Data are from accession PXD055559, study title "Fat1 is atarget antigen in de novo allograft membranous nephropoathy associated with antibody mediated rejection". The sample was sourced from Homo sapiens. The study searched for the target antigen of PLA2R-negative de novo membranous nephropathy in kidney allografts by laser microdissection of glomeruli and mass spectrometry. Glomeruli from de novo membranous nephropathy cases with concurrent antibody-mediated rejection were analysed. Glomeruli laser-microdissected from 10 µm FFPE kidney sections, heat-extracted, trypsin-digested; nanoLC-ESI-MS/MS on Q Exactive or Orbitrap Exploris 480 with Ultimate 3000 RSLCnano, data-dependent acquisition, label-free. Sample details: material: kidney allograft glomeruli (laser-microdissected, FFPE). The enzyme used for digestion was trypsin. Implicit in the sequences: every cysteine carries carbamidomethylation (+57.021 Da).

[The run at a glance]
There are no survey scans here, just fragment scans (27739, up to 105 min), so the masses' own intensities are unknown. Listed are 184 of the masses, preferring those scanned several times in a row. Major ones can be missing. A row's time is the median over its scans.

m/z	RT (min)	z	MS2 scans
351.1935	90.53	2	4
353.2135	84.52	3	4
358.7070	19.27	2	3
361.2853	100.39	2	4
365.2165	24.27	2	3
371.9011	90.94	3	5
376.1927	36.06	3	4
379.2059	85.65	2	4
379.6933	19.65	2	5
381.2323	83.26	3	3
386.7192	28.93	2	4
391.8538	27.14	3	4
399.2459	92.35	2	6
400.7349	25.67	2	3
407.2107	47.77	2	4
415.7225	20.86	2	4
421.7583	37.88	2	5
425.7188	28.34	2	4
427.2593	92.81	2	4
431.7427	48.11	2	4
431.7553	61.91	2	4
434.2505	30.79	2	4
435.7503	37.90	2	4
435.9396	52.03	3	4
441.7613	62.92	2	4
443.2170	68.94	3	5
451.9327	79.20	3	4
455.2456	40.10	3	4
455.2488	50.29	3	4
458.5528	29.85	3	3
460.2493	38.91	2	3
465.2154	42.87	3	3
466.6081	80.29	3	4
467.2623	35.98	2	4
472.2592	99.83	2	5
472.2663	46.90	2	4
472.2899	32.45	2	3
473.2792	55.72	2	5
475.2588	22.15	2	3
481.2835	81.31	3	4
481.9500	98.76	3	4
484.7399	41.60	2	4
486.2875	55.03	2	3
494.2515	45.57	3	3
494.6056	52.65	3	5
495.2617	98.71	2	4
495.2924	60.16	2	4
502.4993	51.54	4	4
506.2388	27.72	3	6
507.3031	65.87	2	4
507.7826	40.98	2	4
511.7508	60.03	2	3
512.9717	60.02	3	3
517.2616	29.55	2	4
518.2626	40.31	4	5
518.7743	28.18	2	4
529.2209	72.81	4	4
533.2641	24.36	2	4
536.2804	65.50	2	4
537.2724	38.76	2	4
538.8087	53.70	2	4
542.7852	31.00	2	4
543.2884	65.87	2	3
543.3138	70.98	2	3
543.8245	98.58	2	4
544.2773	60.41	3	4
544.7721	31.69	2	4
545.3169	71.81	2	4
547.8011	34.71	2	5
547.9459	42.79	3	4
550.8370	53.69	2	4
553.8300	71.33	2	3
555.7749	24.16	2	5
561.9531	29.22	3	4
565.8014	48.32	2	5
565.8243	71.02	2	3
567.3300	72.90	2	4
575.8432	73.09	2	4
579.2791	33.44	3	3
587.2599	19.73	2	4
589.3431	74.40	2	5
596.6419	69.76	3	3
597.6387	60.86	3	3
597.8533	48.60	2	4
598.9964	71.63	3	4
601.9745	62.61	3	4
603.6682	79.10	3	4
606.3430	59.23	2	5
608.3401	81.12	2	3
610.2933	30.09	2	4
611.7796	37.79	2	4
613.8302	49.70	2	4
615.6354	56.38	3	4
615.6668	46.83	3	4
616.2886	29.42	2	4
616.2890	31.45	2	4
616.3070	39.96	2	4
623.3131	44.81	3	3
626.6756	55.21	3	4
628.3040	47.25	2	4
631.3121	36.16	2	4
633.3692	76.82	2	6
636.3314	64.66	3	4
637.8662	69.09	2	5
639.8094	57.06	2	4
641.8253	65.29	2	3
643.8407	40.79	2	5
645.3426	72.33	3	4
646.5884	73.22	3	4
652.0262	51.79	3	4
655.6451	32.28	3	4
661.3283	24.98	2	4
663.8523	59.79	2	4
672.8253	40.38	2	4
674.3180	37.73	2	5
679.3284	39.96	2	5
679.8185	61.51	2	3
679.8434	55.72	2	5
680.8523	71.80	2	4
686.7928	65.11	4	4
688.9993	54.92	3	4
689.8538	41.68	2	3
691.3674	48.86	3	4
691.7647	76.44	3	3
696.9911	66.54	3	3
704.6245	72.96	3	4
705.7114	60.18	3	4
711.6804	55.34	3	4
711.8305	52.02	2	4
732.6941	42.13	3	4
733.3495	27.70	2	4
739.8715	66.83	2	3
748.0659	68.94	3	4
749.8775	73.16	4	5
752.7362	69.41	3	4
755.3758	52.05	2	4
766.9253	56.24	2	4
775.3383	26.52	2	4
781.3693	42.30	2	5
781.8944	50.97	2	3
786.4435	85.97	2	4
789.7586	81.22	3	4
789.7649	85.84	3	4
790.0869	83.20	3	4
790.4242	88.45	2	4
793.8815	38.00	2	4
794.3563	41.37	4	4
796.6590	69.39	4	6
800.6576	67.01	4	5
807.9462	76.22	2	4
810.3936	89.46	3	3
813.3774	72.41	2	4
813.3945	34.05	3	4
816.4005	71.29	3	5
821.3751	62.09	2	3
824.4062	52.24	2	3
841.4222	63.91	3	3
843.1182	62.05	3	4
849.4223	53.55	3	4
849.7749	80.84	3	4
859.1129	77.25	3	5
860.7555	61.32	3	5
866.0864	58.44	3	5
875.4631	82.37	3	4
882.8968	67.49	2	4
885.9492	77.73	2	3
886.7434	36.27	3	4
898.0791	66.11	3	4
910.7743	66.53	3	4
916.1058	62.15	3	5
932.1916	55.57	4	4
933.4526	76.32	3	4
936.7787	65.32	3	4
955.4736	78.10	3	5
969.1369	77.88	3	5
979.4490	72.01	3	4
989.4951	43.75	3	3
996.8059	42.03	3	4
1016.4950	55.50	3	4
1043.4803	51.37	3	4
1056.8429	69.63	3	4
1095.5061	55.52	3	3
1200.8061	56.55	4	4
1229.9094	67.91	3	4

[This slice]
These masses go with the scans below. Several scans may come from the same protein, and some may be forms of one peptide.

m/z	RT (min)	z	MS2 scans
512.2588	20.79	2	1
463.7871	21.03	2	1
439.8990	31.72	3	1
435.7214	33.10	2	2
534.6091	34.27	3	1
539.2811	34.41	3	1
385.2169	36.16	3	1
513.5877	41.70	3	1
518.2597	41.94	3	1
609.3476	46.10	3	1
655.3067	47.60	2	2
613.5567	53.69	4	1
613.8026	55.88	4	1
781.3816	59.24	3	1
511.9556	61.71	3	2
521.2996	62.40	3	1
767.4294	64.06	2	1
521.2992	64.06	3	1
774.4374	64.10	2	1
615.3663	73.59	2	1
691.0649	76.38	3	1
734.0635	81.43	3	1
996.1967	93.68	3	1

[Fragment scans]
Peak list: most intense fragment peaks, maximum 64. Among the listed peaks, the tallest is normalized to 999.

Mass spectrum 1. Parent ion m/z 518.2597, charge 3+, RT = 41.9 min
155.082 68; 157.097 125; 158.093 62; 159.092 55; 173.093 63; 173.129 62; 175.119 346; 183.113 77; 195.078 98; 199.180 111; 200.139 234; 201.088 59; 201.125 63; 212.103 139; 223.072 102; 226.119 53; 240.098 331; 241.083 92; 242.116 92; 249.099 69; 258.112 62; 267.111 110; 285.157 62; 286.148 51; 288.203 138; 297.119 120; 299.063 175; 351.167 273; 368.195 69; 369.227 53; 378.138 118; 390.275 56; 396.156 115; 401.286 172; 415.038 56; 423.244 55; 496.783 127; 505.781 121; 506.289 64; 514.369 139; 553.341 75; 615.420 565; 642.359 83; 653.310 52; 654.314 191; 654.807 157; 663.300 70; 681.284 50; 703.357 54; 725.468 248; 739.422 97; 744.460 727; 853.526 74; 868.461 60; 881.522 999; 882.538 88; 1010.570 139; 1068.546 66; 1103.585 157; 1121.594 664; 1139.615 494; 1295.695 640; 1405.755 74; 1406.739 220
What each peak is: 390.275 -> y3, 553.341 -> y4, 739.422 -> y5, 868.461 -> y6, 1068.546 -> y8, 200.139 -> a2, 159.092 -> imm(W)
Interpretation: NLQEAEEWYK[+28.0313]SK
Probability: 35%
Also possible: none

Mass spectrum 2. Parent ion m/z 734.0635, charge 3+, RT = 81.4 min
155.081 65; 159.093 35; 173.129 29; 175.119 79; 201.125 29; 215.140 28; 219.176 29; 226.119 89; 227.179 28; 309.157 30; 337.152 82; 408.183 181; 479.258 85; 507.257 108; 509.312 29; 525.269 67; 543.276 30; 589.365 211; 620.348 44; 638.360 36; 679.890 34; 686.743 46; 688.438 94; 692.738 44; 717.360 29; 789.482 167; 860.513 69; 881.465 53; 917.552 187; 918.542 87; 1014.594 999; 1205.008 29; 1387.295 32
What each peak is: 175.119 -> y1, 589.365 -> y5, 688.438 -> y6, 789.482 -> y7, 860.513 -> y8, 917.552 -> y9, 1014.594 -> y10, 525.269 -> b6, 638.360 -> b7, 881.465 -> b9, 337.152 -> b4-H2O, 408.183 -> b5-H2O, 507.257 -> b6-H2O, 620.348 -> b7-H2O, 155.081 -> int. PG, 173.129 -> int. TV-CO, 201.125 -> int. TV, 215.140 -> int. TL, 226.119 -> int. PAG, 509.312 -> int. PAGAVI, 159.093 -> imm(W)
Interpretation: EPAGAVIWGFGTPGATVTVTLR
Probability: 90%
Also possible: none

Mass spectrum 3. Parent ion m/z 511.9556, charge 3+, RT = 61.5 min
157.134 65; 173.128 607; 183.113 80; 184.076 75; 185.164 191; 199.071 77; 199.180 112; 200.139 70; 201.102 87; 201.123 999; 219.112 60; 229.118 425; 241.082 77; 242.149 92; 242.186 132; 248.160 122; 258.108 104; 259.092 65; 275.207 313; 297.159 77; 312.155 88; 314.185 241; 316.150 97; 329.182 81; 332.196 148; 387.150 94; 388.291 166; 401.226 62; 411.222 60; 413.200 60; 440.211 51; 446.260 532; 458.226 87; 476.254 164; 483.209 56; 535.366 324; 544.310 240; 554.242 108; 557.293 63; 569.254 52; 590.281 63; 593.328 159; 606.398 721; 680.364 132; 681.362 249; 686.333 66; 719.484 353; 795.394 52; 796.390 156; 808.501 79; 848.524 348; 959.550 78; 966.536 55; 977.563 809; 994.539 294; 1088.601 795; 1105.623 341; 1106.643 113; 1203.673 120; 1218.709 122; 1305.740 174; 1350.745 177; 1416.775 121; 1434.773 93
What each peak is: 275.207 -> y2, 388.291 -> y3, 535.366 -> y4, 606.398 -> y5, 719.484 -> y6, 848.524 -> y7, 977.563 -> y8, 1105.623 -> y9, 1218.709 -> y10, 1305.740 -> y11, 1434.773 -> y12, 229.118 -> b2, 316.150 -> b3, 557.293 -> b5, 686.333 -> b6, 959.550 -> y8-H2O, 1088.601 -> y9-NH3, 544.310 -> y9-H2O 2+, 1416.775 -> y12-H2O, 411.222 -> b4-H2O, 201.123 -> a2, 219.112 -> int. AF, 241.082 -> int. EE-H2O, 242.149 -> int. LQ, 242.186 -> int. LK, 258.108 -> int. QE, 259.092 -> int. EE, 329.182 -> int. SLQ, 332.196 -> int. IAF, 387.150 -> int. QEE, 458.226 -> int. ESLQ
Interpretation: VESLQEEIAFLKK
Probability: 99%
Also possible: none

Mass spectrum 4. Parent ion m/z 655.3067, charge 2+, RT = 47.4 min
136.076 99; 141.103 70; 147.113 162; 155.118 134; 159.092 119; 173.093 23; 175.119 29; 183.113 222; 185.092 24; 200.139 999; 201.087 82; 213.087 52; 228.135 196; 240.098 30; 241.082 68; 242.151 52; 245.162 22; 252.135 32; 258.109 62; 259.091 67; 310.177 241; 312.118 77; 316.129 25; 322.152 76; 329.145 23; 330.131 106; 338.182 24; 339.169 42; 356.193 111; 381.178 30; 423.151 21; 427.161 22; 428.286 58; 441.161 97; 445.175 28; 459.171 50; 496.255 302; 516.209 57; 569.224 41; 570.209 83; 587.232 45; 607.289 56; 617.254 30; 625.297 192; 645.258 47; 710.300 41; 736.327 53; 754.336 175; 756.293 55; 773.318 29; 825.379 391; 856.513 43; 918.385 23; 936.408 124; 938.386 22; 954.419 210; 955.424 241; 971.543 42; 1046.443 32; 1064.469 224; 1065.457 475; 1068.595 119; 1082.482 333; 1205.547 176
What each peak is: 147.113 -> y1, 310.177 -> y2, 496.255 -> y3, 625.297 -> y4, 754.336 -> y5, 825.379 -> y6, 954.419 -> y7, 1082.482 -> y8, 228.135 -> b2, 356.193 -> b3, 607.289 -> y4-H2O, 736.327 -> y5-H2O, 936.408 -> y7-H2O, 1064.469 -> y8-H2O, 1065.457 -> y8-NH3, 338.182 -> b3-H2O, 339.169 -> b3-NH3, 200.139 -> a2, 173.093 -> int. EA-CO, 201.087 -> int. EA, 240.098 -> int. QE-H2O, 241.082 -> int. EE-H2O, 242.151 -> int. LQ, 258.109 -> int. QE, 259.091 -> int. EE, 312.118 -> int. EAE-H2O, 316.129 -> int. EW, 329.145 -> int. QEA, 330.131 -> int. EAE, 427.161 -> int. EEW-H2O, 445.175 -> int. EEW, 459.171 -> int. EAEE, 516.209 -> int. AEEW, 136.076 -> imm(Y), 159.092 -> imm(W), 955.424 -> y7 isotope
Interpretation: NLQEAEEWYK
Probability: 99%
Also possible: none

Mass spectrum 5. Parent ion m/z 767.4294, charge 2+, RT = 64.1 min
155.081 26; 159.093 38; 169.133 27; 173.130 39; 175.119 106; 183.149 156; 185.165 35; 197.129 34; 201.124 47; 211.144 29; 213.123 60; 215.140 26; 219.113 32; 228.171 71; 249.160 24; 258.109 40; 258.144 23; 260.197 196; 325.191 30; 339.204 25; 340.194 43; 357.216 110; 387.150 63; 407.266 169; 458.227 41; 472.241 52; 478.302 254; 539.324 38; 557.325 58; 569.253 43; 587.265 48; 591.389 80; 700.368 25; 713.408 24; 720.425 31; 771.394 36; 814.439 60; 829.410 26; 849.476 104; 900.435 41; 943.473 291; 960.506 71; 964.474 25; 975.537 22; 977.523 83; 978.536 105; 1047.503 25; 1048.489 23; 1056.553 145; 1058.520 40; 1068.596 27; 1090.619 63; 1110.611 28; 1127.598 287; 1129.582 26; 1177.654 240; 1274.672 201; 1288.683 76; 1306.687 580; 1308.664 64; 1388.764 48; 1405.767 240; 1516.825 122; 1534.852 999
What each peak is: 260.197 -> y2, 407.266 -> y3, 478.302 -> y4, 591.389 -> y5, 720.425 -> y6, 849.476 -> y7, 977.523 -> y8, 1090.619 -> y9, 1177.654 -> y10, 1306.687 -> y11, 1405.767 -> y12, 228.171 -> b2, 357.216 -> b3, 557.325 -> b5, 814.439 -> b7, 943.473 -> b8, 472.241 -> b8 2+, 1056.553 -> b9, 1127.598 -> b10, 1274.672 -> b11, 960.506 -> y8-NH3, 1288.683 -> y11-H2O, 211.144 -> b2-NH3, 339.204 -> b3-H2O, 539.324 -> b5-H2O, 173.130 -> int. SL-CO, 201.124 -> int. SL, 219.113 -> int. AF, 258.109 -> int. QE, 387.150 -> int. QEE, 458.227 -> int. ESLQ
Interpretation: KVESLQEEIAFLK
Probability: 99%
Also possible: none

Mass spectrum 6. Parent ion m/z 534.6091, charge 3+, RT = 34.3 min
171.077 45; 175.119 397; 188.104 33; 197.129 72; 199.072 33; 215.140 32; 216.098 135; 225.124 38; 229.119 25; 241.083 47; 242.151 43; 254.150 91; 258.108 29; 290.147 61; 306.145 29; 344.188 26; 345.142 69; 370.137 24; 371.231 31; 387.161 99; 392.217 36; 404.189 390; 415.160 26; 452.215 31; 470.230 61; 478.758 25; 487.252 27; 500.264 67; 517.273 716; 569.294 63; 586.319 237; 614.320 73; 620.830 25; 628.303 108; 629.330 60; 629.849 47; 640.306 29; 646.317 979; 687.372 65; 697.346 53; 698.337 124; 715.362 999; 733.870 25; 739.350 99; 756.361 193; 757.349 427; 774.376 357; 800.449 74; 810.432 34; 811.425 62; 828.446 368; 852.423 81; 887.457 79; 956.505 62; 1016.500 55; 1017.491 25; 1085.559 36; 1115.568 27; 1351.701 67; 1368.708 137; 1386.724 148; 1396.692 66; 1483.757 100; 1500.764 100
What each peak is: 175.119 -> y1, 290.147 -> y2, 404.189 -> y3, 517.273 -> y4, 646.317 -> y5, 774.376 -> y6, 887.457 -> y7, 1016.500 -> y8, 1115.568 -> y9, 1386.724 -> y11, 1500.764 -> y12, 216.098 -> b2, 345.142 -> b3, 487.252 -> b4, 586.319 -> b5, 715.362 -> b6, 828.446 -> b7, 956.505 -> b8, 478.758 -> b8 2+, 387.161 -> y3-NH3, 628.303 -> y5-H2O, 756.361 -> y6-H2O, 757.349 -> y6-NH3, 620.830 -> y10-NH3 2+, 1368.708 -> y11-H2O, 199.072 -> b2-NH3, 569.294 -> b5-NH3, 697.346 -> b6-H2O, 698.337 -> b6-NH3, 810.432 -> b7-H2O, 811.425 -> b7-NH3, 188.104 -> a2, 687.372 -> a6, 800.449 -> a7, 229.119 -> int. VE, 242.151 -> int. LQ, 258.108 -> int. QE, 371.231 -> int. EK[+14.0157]V
Interpretation: TNEK[+14.0157]VELQELNDR
Probability: 85%
Also possible: none

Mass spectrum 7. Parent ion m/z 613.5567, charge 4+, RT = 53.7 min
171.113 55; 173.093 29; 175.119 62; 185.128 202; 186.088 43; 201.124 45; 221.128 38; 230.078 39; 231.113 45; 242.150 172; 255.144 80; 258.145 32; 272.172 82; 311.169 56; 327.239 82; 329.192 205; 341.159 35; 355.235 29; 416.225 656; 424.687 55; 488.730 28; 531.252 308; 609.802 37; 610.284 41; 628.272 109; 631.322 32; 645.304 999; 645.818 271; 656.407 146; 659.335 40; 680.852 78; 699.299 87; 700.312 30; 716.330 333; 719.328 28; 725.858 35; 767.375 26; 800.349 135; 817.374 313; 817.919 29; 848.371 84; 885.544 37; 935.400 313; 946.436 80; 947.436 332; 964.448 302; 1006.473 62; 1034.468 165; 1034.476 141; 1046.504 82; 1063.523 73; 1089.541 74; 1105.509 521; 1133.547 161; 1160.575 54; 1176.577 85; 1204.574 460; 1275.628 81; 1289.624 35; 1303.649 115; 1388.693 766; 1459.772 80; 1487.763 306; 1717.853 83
What each peak is: 175.119 -> y1, 272.172 -> y2, 329.192 -> y3, 416.225 -> y4, 531.252 -> y5, 716.330 -> y7, 817.374 -> y8, 964.448 -> y9, 1063.523 -> y10, 185.128 -> b2, 242.150 -> b3, 355.235 -> b4, 1089.541 -> b10, 1160.575 -> b11, 1289.624 -> b12, 1388.693 -> b13, 1487.763 -> b14, 817.919 -> b15 2+, 255.144 -> y2-NH3, 628.272 -> y6-NH3, 699.299 -> y7-NH3, 800.349 -> y8-NH3, 946.436 -> y9-H2O, 1717.853 -> b16-H2O, 327.239 -> a4, 1459.772 -> a14, 171.113 -> int. LG, 173.093 -> int. TA, 186.088 -> int. AN, 201.124 -> int. IS, 230.078 -> int. ND, 258.145 -> int. GIS, 719.328 -> int. PFHEHA
Interpretation: ALGISPFHEHAEVVFTANDSGPR
Probability: 99%
Also possible: none

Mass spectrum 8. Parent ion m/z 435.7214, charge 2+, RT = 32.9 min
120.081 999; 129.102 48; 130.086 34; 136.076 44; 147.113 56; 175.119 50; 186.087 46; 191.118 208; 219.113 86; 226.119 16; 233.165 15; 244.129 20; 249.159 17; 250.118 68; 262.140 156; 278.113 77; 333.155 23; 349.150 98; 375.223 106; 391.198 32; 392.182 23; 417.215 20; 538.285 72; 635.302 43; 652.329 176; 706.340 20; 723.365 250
What each peak is: 147.113 -> y1, 262.140 -> y2, 375.223 -> y3, 538.285 -> y4, 652.329 -> y5, 723.365 -> y6, 219.113 -> b2, 333.155 -> b3, 129.102 -> y1-H2O, 130.086 -> y1-NH3, 244.129 -> y2-H2O, 635.302 -> y5-NH3, 706.340 -> y6-NH3, 191.118 -> a2, 186.087 -> int. AN, 250.118 -> int. NY-CO, 278.113 -> int. NY, 349.150 -> int. ANY, 391.198 -> int. NYI, 392.182 -> int. YID, 120.081 -> imm(F), 136.076 -> imm(Y)
Interpretation: FANYIDK
Probability: 99%
Also possible: none

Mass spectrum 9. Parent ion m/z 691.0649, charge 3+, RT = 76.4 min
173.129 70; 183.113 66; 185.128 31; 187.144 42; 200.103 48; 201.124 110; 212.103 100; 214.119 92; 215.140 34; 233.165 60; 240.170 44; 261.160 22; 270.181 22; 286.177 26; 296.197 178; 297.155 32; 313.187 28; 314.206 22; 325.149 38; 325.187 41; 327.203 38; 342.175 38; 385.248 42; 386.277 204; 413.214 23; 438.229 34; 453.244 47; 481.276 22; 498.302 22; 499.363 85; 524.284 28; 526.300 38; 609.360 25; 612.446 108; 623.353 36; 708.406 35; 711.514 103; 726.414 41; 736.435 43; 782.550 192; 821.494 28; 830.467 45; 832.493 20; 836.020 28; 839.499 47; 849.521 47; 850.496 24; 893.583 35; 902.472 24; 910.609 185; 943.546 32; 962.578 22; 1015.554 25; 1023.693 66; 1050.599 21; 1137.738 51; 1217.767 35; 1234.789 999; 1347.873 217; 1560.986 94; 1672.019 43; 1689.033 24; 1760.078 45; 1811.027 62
What each peak is: 830.467 -> y7, 943.546 -> y8, 1811.027 -> y15, 261.160 -> b2, 902.472 -> b7, 1015.554 -> b8, 832.493 -> y14-H2O 2+, 233.165 -> a2
Interpretation: FLEQQNK[+14.0157]ILLAELEQLK
Probability: 30%
Also possible: FLE[+14.0157]QQNKILLAELEQLK 5%

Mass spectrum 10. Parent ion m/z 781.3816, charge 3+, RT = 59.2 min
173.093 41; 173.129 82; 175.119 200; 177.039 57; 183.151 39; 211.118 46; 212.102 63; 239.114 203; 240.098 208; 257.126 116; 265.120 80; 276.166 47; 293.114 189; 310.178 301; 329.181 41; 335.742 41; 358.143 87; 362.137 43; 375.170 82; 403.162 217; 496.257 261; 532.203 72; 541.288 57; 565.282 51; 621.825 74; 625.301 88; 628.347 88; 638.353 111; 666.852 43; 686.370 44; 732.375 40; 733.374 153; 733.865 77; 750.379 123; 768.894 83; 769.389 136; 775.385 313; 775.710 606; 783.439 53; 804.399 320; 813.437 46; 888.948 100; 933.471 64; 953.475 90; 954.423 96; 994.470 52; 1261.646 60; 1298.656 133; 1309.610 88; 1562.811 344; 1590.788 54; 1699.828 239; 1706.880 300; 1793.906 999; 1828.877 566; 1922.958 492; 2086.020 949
Compared with scan 4, the neutral mass is about 1032.52 Da heavier. Shared peaks include scan 4's y2, y3, y4 and y7.
What each peak is: 310.178 -> y2, 496.257 -> y3, 625.301 -> y4, 954.423 -> y7, 1309.610 -> y10, 733.374 -> y11 2+, 768.894 -> y12 2+, 1706.880 -> y14, 1793.906 -> y15, 1922.958 -> y16, 2086.020 -> y17, 257.126 -> b2, 1590.788 -> y13-NH3, 888.948 -> y15-NH3 2+, 953.475 -> y16-NH3 2+, 239.114 -> b2-H2O, 240.098 -> b2-NH3, 403.162 -> b3-NH3, 532.203 -> b4-NH3, 565.282 -> b10-H2O 2+, 621.825 -> b11-H2O 2+, 750.379 -> b13-H2O 2+, 1699.828 -> b15-H2O, 1828.877 -> b16-H2O, 775.385 -> precursor-H2O 3+, 775.710 -> precursor-NH3 3+, 265.120 -> int. YE-CO, 293.114 -> int. YE, 329.181 -> int. SVAA, 769.389 -> y12 2+ isotope
Interpretation: QQYESVAAK[+28.0313]NLQEAEEWYK
Probability: 90%
Also possible: none

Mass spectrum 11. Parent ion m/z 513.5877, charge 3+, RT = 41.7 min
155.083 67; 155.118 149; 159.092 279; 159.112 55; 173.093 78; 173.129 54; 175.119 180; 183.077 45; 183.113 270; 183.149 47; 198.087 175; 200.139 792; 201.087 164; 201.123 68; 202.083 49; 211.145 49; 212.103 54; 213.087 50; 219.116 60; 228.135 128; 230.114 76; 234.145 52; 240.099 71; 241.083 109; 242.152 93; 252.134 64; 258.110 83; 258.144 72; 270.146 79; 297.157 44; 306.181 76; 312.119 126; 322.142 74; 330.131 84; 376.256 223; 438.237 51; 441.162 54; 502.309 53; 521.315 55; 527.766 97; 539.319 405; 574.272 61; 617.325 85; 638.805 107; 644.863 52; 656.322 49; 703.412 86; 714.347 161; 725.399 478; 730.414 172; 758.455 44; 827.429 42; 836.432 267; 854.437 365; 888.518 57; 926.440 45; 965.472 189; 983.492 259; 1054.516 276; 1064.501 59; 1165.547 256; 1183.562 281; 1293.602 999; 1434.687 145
Relative to scan 4, this peptide measures about 229.14 Da heavier. Recurring here: scan 4's b2. Moved by the same mass: that scan's y1 to 376.256 (y3 here), y2 to 539.319 (y4 here), y3 to 725.399 (y5 here), y4 to 854.437 (y6 here), y5 to 983.492 (y7 here).
What each peak is: 234.145 -> y2, 376.256 -> y3, 539.319 -> y4, 725.399 -> y5, 854.437 -> y6, 983.492 -> y7, 1054.516 -> y8, 527.766 -> y8 2+, 1183.562 -> y9, 656.322 -> y10 2+, 228.135 -> b2, 521.315 -> y4-H2O, 836.432 -> y6-H2O, 965.472 -> y7-H2O, 1165.547 -> y9-H2O, 1293.602 -> y10-H2O, 200.139 -> a2, 173.093 -> int. EA-CO, 183.077 -> int. EA-H2O, 201.087 -> int. EA, 230.114 -> int. QE-CO, 240.099 -> int. QE-H2O, 242.152 -> int. LQ, 258.110 -> int. QE, 306.181 -> int. YK[+14.0157], 312.119 -> int. EAE-H2O, 330.131 -> int. EAE, 159.092 -> imm(W)
Interpretation: NLQEAEEWYK[+14.0157]SK
Probability: 90%
Also possible: none

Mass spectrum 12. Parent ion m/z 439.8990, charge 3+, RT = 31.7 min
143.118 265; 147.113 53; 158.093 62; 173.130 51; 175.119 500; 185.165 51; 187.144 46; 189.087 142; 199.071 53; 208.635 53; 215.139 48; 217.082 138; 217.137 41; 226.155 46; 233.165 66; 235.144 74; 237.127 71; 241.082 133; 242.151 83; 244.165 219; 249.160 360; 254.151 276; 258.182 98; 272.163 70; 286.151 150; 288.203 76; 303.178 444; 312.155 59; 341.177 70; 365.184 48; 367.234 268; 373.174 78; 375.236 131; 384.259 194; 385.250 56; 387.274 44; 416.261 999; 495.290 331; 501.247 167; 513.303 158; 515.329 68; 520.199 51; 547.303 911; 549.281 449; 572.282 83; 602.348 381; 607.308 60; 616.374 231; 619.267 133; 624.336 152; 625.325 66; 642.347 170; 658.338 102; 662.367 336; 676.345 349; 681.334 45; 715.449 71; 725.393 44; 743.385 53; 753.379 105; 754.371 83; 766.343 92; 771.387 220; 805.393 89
What each peak is: 175.119 -> y1, 303.178 -> y2, 416.261 -> y3, 208.635 -> y3 2+, 547.303 -> y4, 676.345 -> y5, 805.393 -> y6, 272.163 -> b2, 385.250 -> b3, 513.303 -> b4, 642.347 -> b5, 771.387 -> b6, 572.282 -> b9 2+, 158.093 -> y1-NH3, 286.151 -> y2-NH3, 658.338 -> y5-H2O, 254.151 -> b2-H2O, 367.234 -> b3-H2O, 495.290 -> b4-H2O, 624.336 -> b5-H2O, 625.325 -> b5-NH3, 753.379 -> b6-H2O, 754.371 -> b6-NH3, 244.165 -> a2, 242.151 -> int. LQ, 384.259 -> int. K[+14.0157]LQ
Interpretation: EK[+14.0157]LQEEMLQR
Probability: 70%
Also possible: E[+14.0157]KLQEEMLQR 15%

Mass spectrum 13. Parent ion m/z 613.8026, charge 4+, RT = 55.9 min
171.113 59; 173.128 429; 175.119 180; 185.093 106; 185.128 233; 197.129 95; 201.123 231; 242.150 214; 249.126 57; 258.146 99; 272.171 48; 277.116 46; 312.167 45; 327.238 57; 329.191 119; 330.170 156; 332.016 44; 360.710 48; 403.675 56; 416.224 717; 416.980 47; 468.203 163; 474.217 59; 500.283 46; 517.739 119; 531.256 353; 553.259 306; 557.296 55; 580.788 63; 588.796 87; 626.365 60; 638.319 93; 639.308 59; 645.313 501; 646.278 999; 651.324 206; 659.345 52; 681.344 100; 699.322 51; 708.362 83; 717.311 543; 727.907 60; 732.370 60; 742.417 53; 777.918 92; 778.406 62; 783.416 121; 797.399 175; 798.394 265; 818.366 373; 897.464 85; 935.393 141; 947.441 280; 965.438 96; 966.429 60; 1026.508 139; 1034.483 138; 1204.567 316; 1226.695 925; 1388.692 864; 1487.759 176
Against scan 7, the neutral mass is about 0.98 Da heavier. Shared peaks include scan 7's b3, b13, b14, y1, y2, y3, y4 and y5. Moved by the same mass: that scan's y7 to 717.311, y8 to 818.366, y9 to 965.438.
What each peak is: 175.119 -> y1, 272.171 -> y2, 329.191 -> y3, 416.224 -> y4, 531.256 -> y5, 646.278 -> y6, 717.311 -> y7, 818.366 -> y8, 965.438 -> y9, 185.128 -> b2, 242.150 -> b3, 580.788 -> b11 2+, 645.313 -> b12 2+, 1388.692 -> b13, 1487.759 -> b14, 312.167 -> y3-NH3, 474.217 -> y9-H2O 2+, 171.113 -> int. LG, 173.128 -> int. IS-CO, 185.093 -> int. SP, 201.123 -> int. IS, 258.146 -> int. GIS
Interpretation: ALGISPFHEHAEVVFTAN[+0.9840]DSGPR
Probability: 99%
Also possible: none

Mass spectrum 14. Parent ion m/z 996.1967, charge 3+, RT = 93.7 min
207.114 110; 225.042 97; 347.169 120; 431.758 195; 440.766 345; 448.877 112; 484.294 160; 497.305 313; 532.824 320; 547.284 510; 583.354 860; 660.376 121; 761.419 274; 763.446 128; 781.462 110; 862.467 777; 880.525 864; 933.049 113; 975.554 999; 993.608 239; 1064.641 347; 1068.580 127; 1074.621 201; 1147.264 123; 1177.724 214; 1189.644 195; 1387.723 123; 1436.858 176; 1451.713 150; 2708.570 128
What each peak is: 347.169 -> y3, 547.284 -> y5, 660.376 -> y6, 761.419 -> y7, 862.467 -> y8, 975.554 -> y9, 1074.621 -> y10, 1189.644 -> y11, 1451.713 -> y13, 484.294 -> b4, 583.354 -> b5, 781.462 -> b7, 880.525 -> b8, 440.766 -> b8 2+, 993.608 -> b9, 497.305 -> b9 2+, 1064.641 -> b10, 532.824 -> b10 2+, 1177.724 -> b11, 763.446 -> b7-H2O, 431.758 -> b8-H2O 2+
Interpretation: K[+14.0157]QNVVPTVLALGSDVDM[+15.9949]DVLTTLSLGDR
Probability: 85%
Also possible: none

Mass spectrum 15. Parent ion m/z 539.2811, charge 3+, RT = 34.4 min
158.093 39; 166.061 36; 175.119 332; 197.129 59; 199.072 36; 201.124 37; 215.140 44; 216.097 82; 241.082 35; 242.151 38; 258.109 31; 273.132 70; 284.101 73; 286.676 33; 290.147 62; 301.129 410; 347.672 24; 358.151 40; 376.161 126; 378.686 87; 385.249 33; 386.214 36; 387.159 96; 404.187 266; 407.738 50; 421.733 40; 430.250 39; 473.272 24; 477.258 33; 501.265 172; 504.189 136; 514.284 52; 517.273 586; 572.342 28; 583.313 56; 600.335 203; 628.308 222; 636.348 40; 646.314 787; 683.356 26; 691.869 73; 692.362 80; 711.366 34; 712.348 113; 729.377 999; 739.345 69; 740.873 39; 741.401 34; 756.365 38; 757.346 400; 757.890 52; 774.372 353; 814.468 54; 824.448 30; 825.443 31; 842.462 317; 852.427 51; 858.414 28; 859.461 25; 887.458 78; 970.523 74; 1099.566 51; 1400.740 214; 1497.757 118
Relative to scan 6, the neutral mass is about 14.02 Da heavier. The peaks in common include scan 6's b2, y1, y2, y3, y4, y5, y6 and y7. Moved by the same mass: scan 6's b4 to 501.265, b5 to 600.335, b6 to 729.377, b7 to 842.462, b8 to 970.523.
What each peak is: 175.119 -> y1, 290.147 -> y2, 404.187 -> y3, 517.273 -> y4, 646.314 -> y5, 774.372 -> y6, 887.458 -> y7, 636.348 -> y10 2+, 1400.740 -> y11, 757.890 -> y12 2+, 216.097 -> b2, 501.265 -> b4, 600.335 -> b5, 729.377 -> b6, 842.462 -> b7, 421.733 -> b7 2+, 970.523 -> b8, 1099.566 -> b9, 158.093 -> y1-NH3, 387.159 -> y3-NH3, 628.308 -> y5-H2O, 756.365 -> y6-H2O, 757.346 -> y6-NH3, 378.686 -> y6-H2O 2+, 691.869 -> y11-H2O 2+, 692.362 -> y11-NH3 2+, 1497.757 -> y12-NH3, 199.072 -> b2-NH3, 583.313 -> b5-NH3, 711.366 -> b6-H2O, 712.348 -> b6-NH3, 824.448 -> b7-H2O, 825.443 -> b7-NH3, 477.258 -> b8-NH3 2+, 473.272 -> a4, 572.342 -> a5, 814.468 -> a7, 242.151 -> int. LQ, 258.109 -> int. QE, 514.284 -> int. EK[+28.0313]VE
Interpretation: TNEK[+28.0313]VELQELNDR
Probability: 90%
Also possible: none

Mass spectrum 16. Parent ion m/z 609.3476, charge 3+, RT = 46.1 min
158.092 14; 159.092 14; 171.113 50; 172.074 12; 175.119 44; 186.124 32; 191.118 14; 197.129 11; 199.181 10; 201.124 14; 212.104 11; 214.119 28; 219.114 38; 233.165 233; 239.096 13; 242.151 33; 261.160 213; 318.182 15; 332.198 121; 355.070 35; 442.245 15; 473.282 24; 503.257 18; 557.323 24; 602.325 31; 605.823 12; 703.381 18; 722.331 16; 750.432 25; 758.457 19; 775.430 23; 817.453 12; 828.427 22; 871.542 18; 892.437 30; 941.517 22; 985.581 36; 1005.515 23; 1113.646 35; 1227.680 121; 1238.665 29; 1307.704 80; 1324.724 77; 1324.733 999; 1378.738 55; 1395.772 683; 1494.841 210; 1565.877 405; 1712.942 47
What each peak is: 175.119 -> y1, 473.282 -> y4, 602.325 -> y5, 758.457 -> y6, 871.542 -> y7, 985.581 -> y8, 1113.646 -> y9, 557.323 -> y9 2+, 1227.680 -> y10, 1324.733 -> y11, 1395.772 -> y12, 1494.841 -> y13, 1565.877 -> y14, 1712.942 -> y15, 261.160 -> b2, 332.198 -> b3, 158.092 -> y1-NH3, 1307.704 -> y11-NH3, 1378.738 -> y12-NH3, 817.453 -> b15-H2O 2+, 233.165 -> a2, 171.113 -> int. AV, 191.118 -> int. FA-CO, 212.104 -> int. PN, 219.114 -> int. FA, 242.151 -> int. AVA, 318.182 -> int. FAV
Interpretation: LFAVAPNQNLK[+28.0313]EQGLR
Probability: 90%
Also possible: none

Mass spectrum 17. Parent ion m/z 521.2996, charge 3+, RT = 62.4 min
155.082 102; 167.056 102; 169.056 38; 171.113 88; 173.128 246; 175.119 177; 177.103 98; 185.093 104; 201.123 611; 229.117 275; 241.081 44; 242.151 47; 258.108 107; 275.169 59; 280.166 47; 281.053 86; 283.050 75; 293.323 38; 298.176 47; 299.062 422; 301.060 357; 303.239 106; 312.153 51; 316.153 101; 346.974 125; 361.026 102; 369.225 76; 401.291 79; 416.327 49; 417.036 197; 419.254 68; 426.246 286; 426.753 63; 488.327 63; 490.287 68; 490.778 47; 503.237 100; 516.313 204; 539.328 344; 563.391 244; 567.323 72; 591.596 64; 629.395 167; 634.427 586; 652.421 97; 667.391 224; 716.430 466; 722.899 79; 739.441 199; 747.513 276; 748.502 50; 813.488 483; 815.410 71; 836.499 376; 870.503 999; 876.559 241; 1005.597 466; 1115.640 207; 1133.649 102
Against scan 3, the neutral mass is about 28.03 Da heavier. Shared peaks include scan 3's b2 and b3. Shifted by that mass: scan 3's y2 to 303.239, y3 to 416.327, y4 to 563.391, y5 to 634.427, y6 to 747.513.
What each peak is: 303.239 -> y2, 416.327 -> y3, 563.391 -> y4, 634.427 -> y5, 747.513 -> y6, 876.559 -> y7, 1005.597 -> y8, 1133.649 -> y9, 567.323 -> y9 2+, 667.391 -> y11 2+, 229.117 -> b2, 316.153 -> b3, 1115.640 -> y9-H2O, 722.899 -> y12-H2O 2+, 201.123 -> a2
Interpretation: VESLQEEIAFLK[+28.0313]K
Probability: 80%
Also possible: VESLQEEIAFLKK[+28.0313] 10%

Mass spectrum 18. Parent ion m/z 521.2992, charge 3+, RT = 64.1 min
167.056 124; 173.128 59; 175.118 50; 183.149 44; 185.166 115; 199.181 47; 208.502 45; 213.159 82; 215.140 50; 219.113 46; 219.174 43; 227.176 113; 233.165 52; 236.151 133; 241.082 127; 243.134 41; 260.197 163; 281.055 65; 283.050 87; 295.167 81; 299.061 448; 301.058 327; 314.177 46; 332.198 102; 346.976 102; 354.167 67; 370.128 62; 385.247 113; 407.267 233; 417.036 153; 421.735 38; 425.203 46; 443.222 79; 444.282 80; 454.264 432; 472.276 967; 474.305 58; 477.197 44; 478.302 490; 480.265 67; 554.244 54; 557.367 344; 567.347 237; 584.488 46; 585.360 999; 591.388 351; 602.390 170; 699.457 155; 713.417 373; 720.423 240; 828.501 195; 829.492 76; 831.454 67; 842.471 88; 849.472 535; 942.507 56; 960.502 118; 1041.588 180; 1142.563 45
Compared with scan 5, this peptide measures about 28.03 Da heavier. Recurring here: that scan's y2, y3, y4, y5, y6 and y7. Shifted by that mass: scan 5's b3 to 385.247, b5 to 585.360, b7 to 842.471.
What each peak is: 260.197 -> y2, 407.267 -> y3, 478.302 -> y4, 591.388 -> y5, 720.423 -> y6, 849.472 -> y7, 385.247 -> b3, 472.276 -> b4, 585.360 -> b5, 713.417 -> b6, 842.471 -> b7, 421.735 -> b7 2+, 831.454 -> y7-H2O, 960.502 -> y8-NH3, 480.265 -> y8-H2O 2+, 454.264 -> b4-H2O, 567.347 -> b5-H2O, 444.282 -> a4, 557.367 -> a5, 215.140 -> int. VE[+14.0157]-CO, 219.113 -> int. AF, 243.134 -> int. VE[+14.0157], 332.198 -> int. IAF
Interpretation: K[+14.0157]VE[+14.0157]SLQEEIAFLK
Probability: 85%
Also possible: none

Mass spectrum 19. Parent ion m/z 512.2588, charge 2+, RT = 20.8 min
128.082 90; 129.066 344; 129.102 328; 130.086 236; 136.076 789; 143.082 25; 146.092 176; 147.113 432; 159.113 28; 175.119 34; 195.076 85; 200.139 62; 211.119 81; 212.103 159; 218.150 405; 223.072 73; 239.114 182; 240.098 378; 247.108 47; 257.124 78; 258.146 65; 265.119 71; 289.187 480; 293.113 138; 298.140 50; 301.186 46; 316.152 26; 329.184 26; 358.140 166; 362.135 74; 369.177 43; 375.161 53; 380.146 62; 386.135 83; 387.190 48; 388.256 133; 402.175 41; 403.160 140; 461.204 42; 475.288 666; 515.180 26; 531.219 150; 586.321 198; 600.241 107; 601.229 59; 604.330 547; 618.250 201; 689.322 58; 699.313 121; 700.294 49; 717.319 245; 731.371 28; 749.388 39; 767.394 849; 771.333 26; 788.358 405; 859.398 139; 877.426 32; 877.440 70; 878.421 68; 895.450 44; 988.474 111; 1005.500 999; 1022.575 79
Compared with scan 10, this peptide measures about 1318.62 Da lighter. Recurring here: scan 10's b2. Moved by the same mass: that scan's y14 to 388.256 (y4 here), y15 to 475.288 (y5 here), y16 to 604.330 (y6 here), y17 to 767.394 (y7 here).
What each peak is: 147.113 -> y1, 218.150 -> y2, 289.187 -> y3, 388.256 -> y4, 475.288 -> y5, 604.330 -> y6, 767.394 -> y7, 895.450 -> y8, 257.124 -> b2, 129.102 -> y1-H2O, 130.086 -> y1-NH3, 200.139 -> y2-H2O, 586.321 -> y6-H2O, 749.388 -> y7-H2O, 877.440 -> y8-H2O, 878.421 -> y8-NH3, 239.114 -> b2-H2O, 240.098 -> b2-NH3, 402.175 -> b3-H2O, 403.160 -> b3-NH3, 531.219 -> b4-H2O, 618.250 -> b5-H2O, 717.319 -> b6-H2O, 788.358 -> b7-H2O, 859.398 -> b8-H2O, 143.082 -> int. AA, 258.146 -> int. SVA, 265.119 -> int. YE-CO, 293.113 -> int. YE, 298.140 -> int. ESV-H2O, 316.152 -> int. ESV, 329.184 -> int. SVAA, 362.135 -> int. YES-H2O, 380.146 -> int. YES, 387.190 -> int. ESVA, 136.076 -> imm(Y)
Interpretation: QQYESVAAK
Probability: 99%
Also possible: none

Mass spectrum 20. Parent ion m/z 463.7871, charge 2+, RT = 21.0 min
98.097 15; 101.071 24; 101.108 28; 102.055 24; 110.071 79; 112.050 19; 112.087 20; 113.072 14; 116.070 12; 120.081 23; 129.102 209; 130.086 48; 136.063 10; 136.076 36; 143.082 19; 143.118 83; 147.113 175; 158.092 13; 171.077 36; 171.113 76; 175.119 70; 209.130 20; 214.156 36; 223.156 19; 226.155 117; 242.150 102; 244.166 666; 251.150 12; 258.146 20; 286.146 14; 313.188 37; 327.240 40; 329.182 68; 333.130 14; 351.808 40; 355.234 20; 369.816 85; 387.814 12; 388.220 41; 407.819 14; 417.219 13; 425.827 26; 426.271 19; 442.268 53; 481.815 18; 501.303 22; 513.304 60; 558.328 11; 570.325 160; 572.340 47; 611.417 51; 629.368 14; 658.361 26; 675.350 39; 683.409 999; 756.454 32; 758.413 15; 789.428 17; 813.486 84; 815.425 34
What each peak is: 147.113 -> y1, 244.166 -> y2, 501.303 -> y4, 572.340 -> y5, 756.454 -> y7, 813.486 -> y8, 171.113 -> b2, 242.150 -> b3, 355.234 -> b4, 426.271 -> b5, 683.409 -> b7, 129.102 -> y1-H2O, 130.086 -> y1-NH3, 226.155 -> y2-H2O, 143.118 -> a2, 214.156 -> a3, 327.240 -> a4, 258.146 -> int. K[+14.0157]D, 313.188 -> int. GAIA, 329.182 -> int. AK[+14.0157]D, 442.268 -> int. IAK[+14.0157]D, 101.108 -> imm(K)
Interpretation: LGAIAK[+14.0157]DPK
Probability: 75%
Also possible: LGAIAKD[+14.0157]PK 15%

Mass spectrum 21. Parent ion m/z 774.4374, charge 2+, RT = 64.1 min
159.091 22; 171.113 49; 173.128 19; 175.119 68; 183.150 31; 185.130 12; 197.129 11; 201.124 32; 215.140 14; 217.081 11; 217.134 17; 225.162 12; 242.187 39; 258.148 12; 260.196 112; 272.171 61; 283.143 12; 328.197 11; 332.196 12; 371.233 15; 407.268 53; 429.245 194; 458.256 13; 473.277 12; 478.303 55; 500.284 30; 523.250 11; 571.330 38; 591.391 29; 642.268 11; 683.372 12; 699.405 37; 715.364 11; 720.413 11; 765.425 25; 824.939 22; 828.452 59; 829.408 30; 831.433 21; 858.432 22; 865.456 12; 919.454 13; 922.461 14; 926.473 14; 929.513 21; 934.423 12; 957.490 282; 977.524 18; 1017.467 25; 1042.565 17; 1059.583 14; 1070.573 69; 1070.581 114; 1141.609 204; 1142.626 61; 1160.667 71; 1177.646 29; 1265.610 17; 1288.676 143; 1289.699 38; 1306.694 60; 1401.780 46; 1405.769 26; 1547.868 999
Compared with scan 18, this peptide measures about 14.02 Da lighter. The peaks in common include scan 18's y2, y3, y4 and y5. Moved by the same mass: that scan's b3 to 371.233, b4 to 458.256, b6 to 699.405, b7 to 828.452.
What each peak is: 260.196 -> y2, 407.268 -> y3, 478.303 -> y4, 591.391 -> y5, 977.524 -> y8, 1177.646 -> y10, 1306.694 -> y11, 1405.769 -> y12, 242.187 -> b2, 371.233 -> b3, 458.256 -> b4, 699.405 -> b6, 828.452 -> b7, 957.490 -> b8, 1070.573 -> b9, 1141.609 -> b10, 1288.676 -> b11, 1401.780 -> b12, 225.162 -> b2-NH3, 765.425 -> precursor-H2O 2+, 1547.868 -> precursor, 332.196 -> int. IAF
Interpretation: K[+14.0157]VESLQEEIAFLK
Probability: 90%
Also possible: none

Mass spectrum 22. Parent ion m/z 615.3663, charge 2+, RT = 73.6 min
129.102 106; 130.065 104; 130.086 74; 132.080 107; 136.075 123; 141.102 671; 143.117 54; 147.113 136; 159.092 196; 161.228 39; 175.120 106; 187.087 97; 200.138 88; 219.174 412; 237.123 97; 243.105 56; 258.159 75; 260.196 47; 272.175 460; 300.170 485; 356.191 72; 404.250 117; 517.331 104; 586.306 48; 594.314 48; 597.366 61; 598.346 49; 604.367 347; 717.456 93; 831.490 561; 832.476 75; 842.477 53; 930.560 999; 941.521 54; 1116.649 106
What each peak is: 147.113 -> y1, 260.196 -> y2, 404.250 -> y4, 517.331 -> y5, 604.367 -> y6, 717.456 -> y7, 831.490 -> y8, 930.560 -> y9, 1116.649 -> y10, 300.170 -> b2, 129.102 -> y1-H2O, 130.086 -> y1-NH3, 272.175 -> a2, 159.092 -> imm(W)
Interpretation: IWVNISLSGIK
Probability: 99%
Also possible: none

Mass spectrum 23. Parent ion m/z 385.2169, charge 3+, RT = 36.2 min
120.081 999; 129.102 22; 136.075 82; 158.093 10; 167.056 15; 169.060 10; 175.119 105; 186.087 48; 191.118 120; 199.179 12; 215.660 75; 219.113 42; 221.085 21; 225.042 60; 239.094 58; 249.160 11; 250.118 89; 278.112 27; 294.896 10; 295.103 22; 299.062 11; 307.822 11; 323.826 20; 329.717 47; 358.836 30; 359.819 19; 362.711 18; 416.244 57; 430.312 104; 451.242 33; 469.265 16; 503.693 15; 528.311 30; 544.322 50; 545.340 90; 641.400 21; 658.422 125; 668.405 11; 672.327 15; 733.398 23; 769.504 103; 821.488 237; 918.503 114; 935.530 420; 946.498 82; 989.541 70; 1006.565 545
Relative to scan 8, the neutral mass is about 283.20 Da heavier. Recurring here: that scan's b2. Shifted by that mass: that scan's y1 to 430.312 (y3 here), y2 to 545.340 (y4 here), y3 to 658.422 (y5 here), y4 to 821.488 (y6 here), y5 to 935.530 (y7 here).
What each peak is: 175.119 -> y1, 430.312 -> y3, 215.660 -> y3 2+, 545.340 -> y4, 658.422 -> y5, 329.717 -> y5 2+, 821.488 -> y6, 935.530 -> y7, 1006.565 -> y8, 219.113 -> b2, 158.093 -> y1-NH3, 528.311 -> y4-NH3, 641.400 -> y5-NH3, 918.503 -> y7-NH3, 989.541 -> y8-NH3, 191.118 -> a2, 186.087 -> int. AN, 250.118 -> int. NY-CO, 278.112 -> int. NY, 120.081 -> imm(F), 136.075 -> imm(Y)
Interpretation: FANYIDK[+28.0313]VR
Probability: 90%
Also possible: none

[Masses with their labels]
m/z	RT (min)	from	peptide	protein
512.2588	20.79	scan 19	QQYESVAAK	VIM
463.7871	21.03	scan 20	LGAIAK[+14.0157]DPK (site uncertain)	COL6A2
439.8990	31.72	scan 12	EK[+14.0157]LQEEMLQR (site uncertain)	VIM
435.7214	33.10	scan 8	FANYIDK	VIM
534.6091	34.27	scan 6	TNEK[+14.0157]VELQELNDR	VIM (or a close relative)
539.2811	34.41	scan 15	TNEK[+28.0313]VELQELNDR	VIM (or a close relative)
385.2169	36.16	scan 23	FANYIDK[+28.0313]VR	VIM
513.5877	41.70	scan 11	NLQEAEEWYK[+14.0157]SK	VIM (or a close relative)
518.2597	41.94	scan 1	NLQEAEEWYK[+28.0313]SK (only a guess)	VIM (or a close relative), if the peptide is right
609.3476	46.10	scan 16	LFAVAPNQNLK[+28.0313]EQGLR	COL6A2
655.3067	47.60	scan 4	NLQEAEEWYK	VIM (or a close relative)
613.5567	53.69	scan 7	ALGISPFHEHAEVVFTANDSGPR	TTR
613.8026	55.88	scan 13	ALGISPFHEHAEVVFTAN[+0.9840]DSGPR	TTR
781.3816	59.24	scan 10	QQYESVAAK[+28.0313]NLQEAEEWYK	VIM
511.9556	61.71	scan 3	VESLQEEIAFLKK	VIM
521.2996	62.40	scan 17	VESLQEEIAFLK[+28.0313]K (site uncertain)	VIM
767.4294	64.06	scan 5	KVESLQEEIAFLK	VIM
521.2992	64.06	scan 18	K[+14.0157]VE[+14.0157]SLQEEIAFLK	VIM
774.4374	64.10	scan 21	K[+14.0157]VESLQEEIAFLK	VIM
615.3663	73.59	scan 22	IWVNISLSGIK	DAB2
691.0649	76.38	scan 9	FLEQQNK[+14.0157]ILLAELEQLK (only a guess)	VIM, if the peptide is right
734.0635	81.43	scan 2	EPAGAVIWGFGTPGATVTVTLR	SIAE
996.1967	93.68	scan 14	K[+14.0157]QNVVPTVLALGSDVDM[+15.9949]DVLTTLSLGDR	COL6A2

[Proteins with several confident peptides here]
- Scans 3, 4, 5, 6, 8, 10, 11, 12, 15, 17, 18, 19, 21 and 23: 10 peptides of Vimentin (VIM, P08670). These scans cover residues 101-122, 187-196, 223-236 and 274-294 of its 466 residues. 3 of the peptides could also come from a close relative. Scans 1 and 9 may belong here too.
- Scans 14, 16 and 20: 3 peptides of Collagen alpha-2(VI) chain (COL6A2, P12110). These scans cover residues 187-202, 645-653 and 966-993 of its 1019 residues.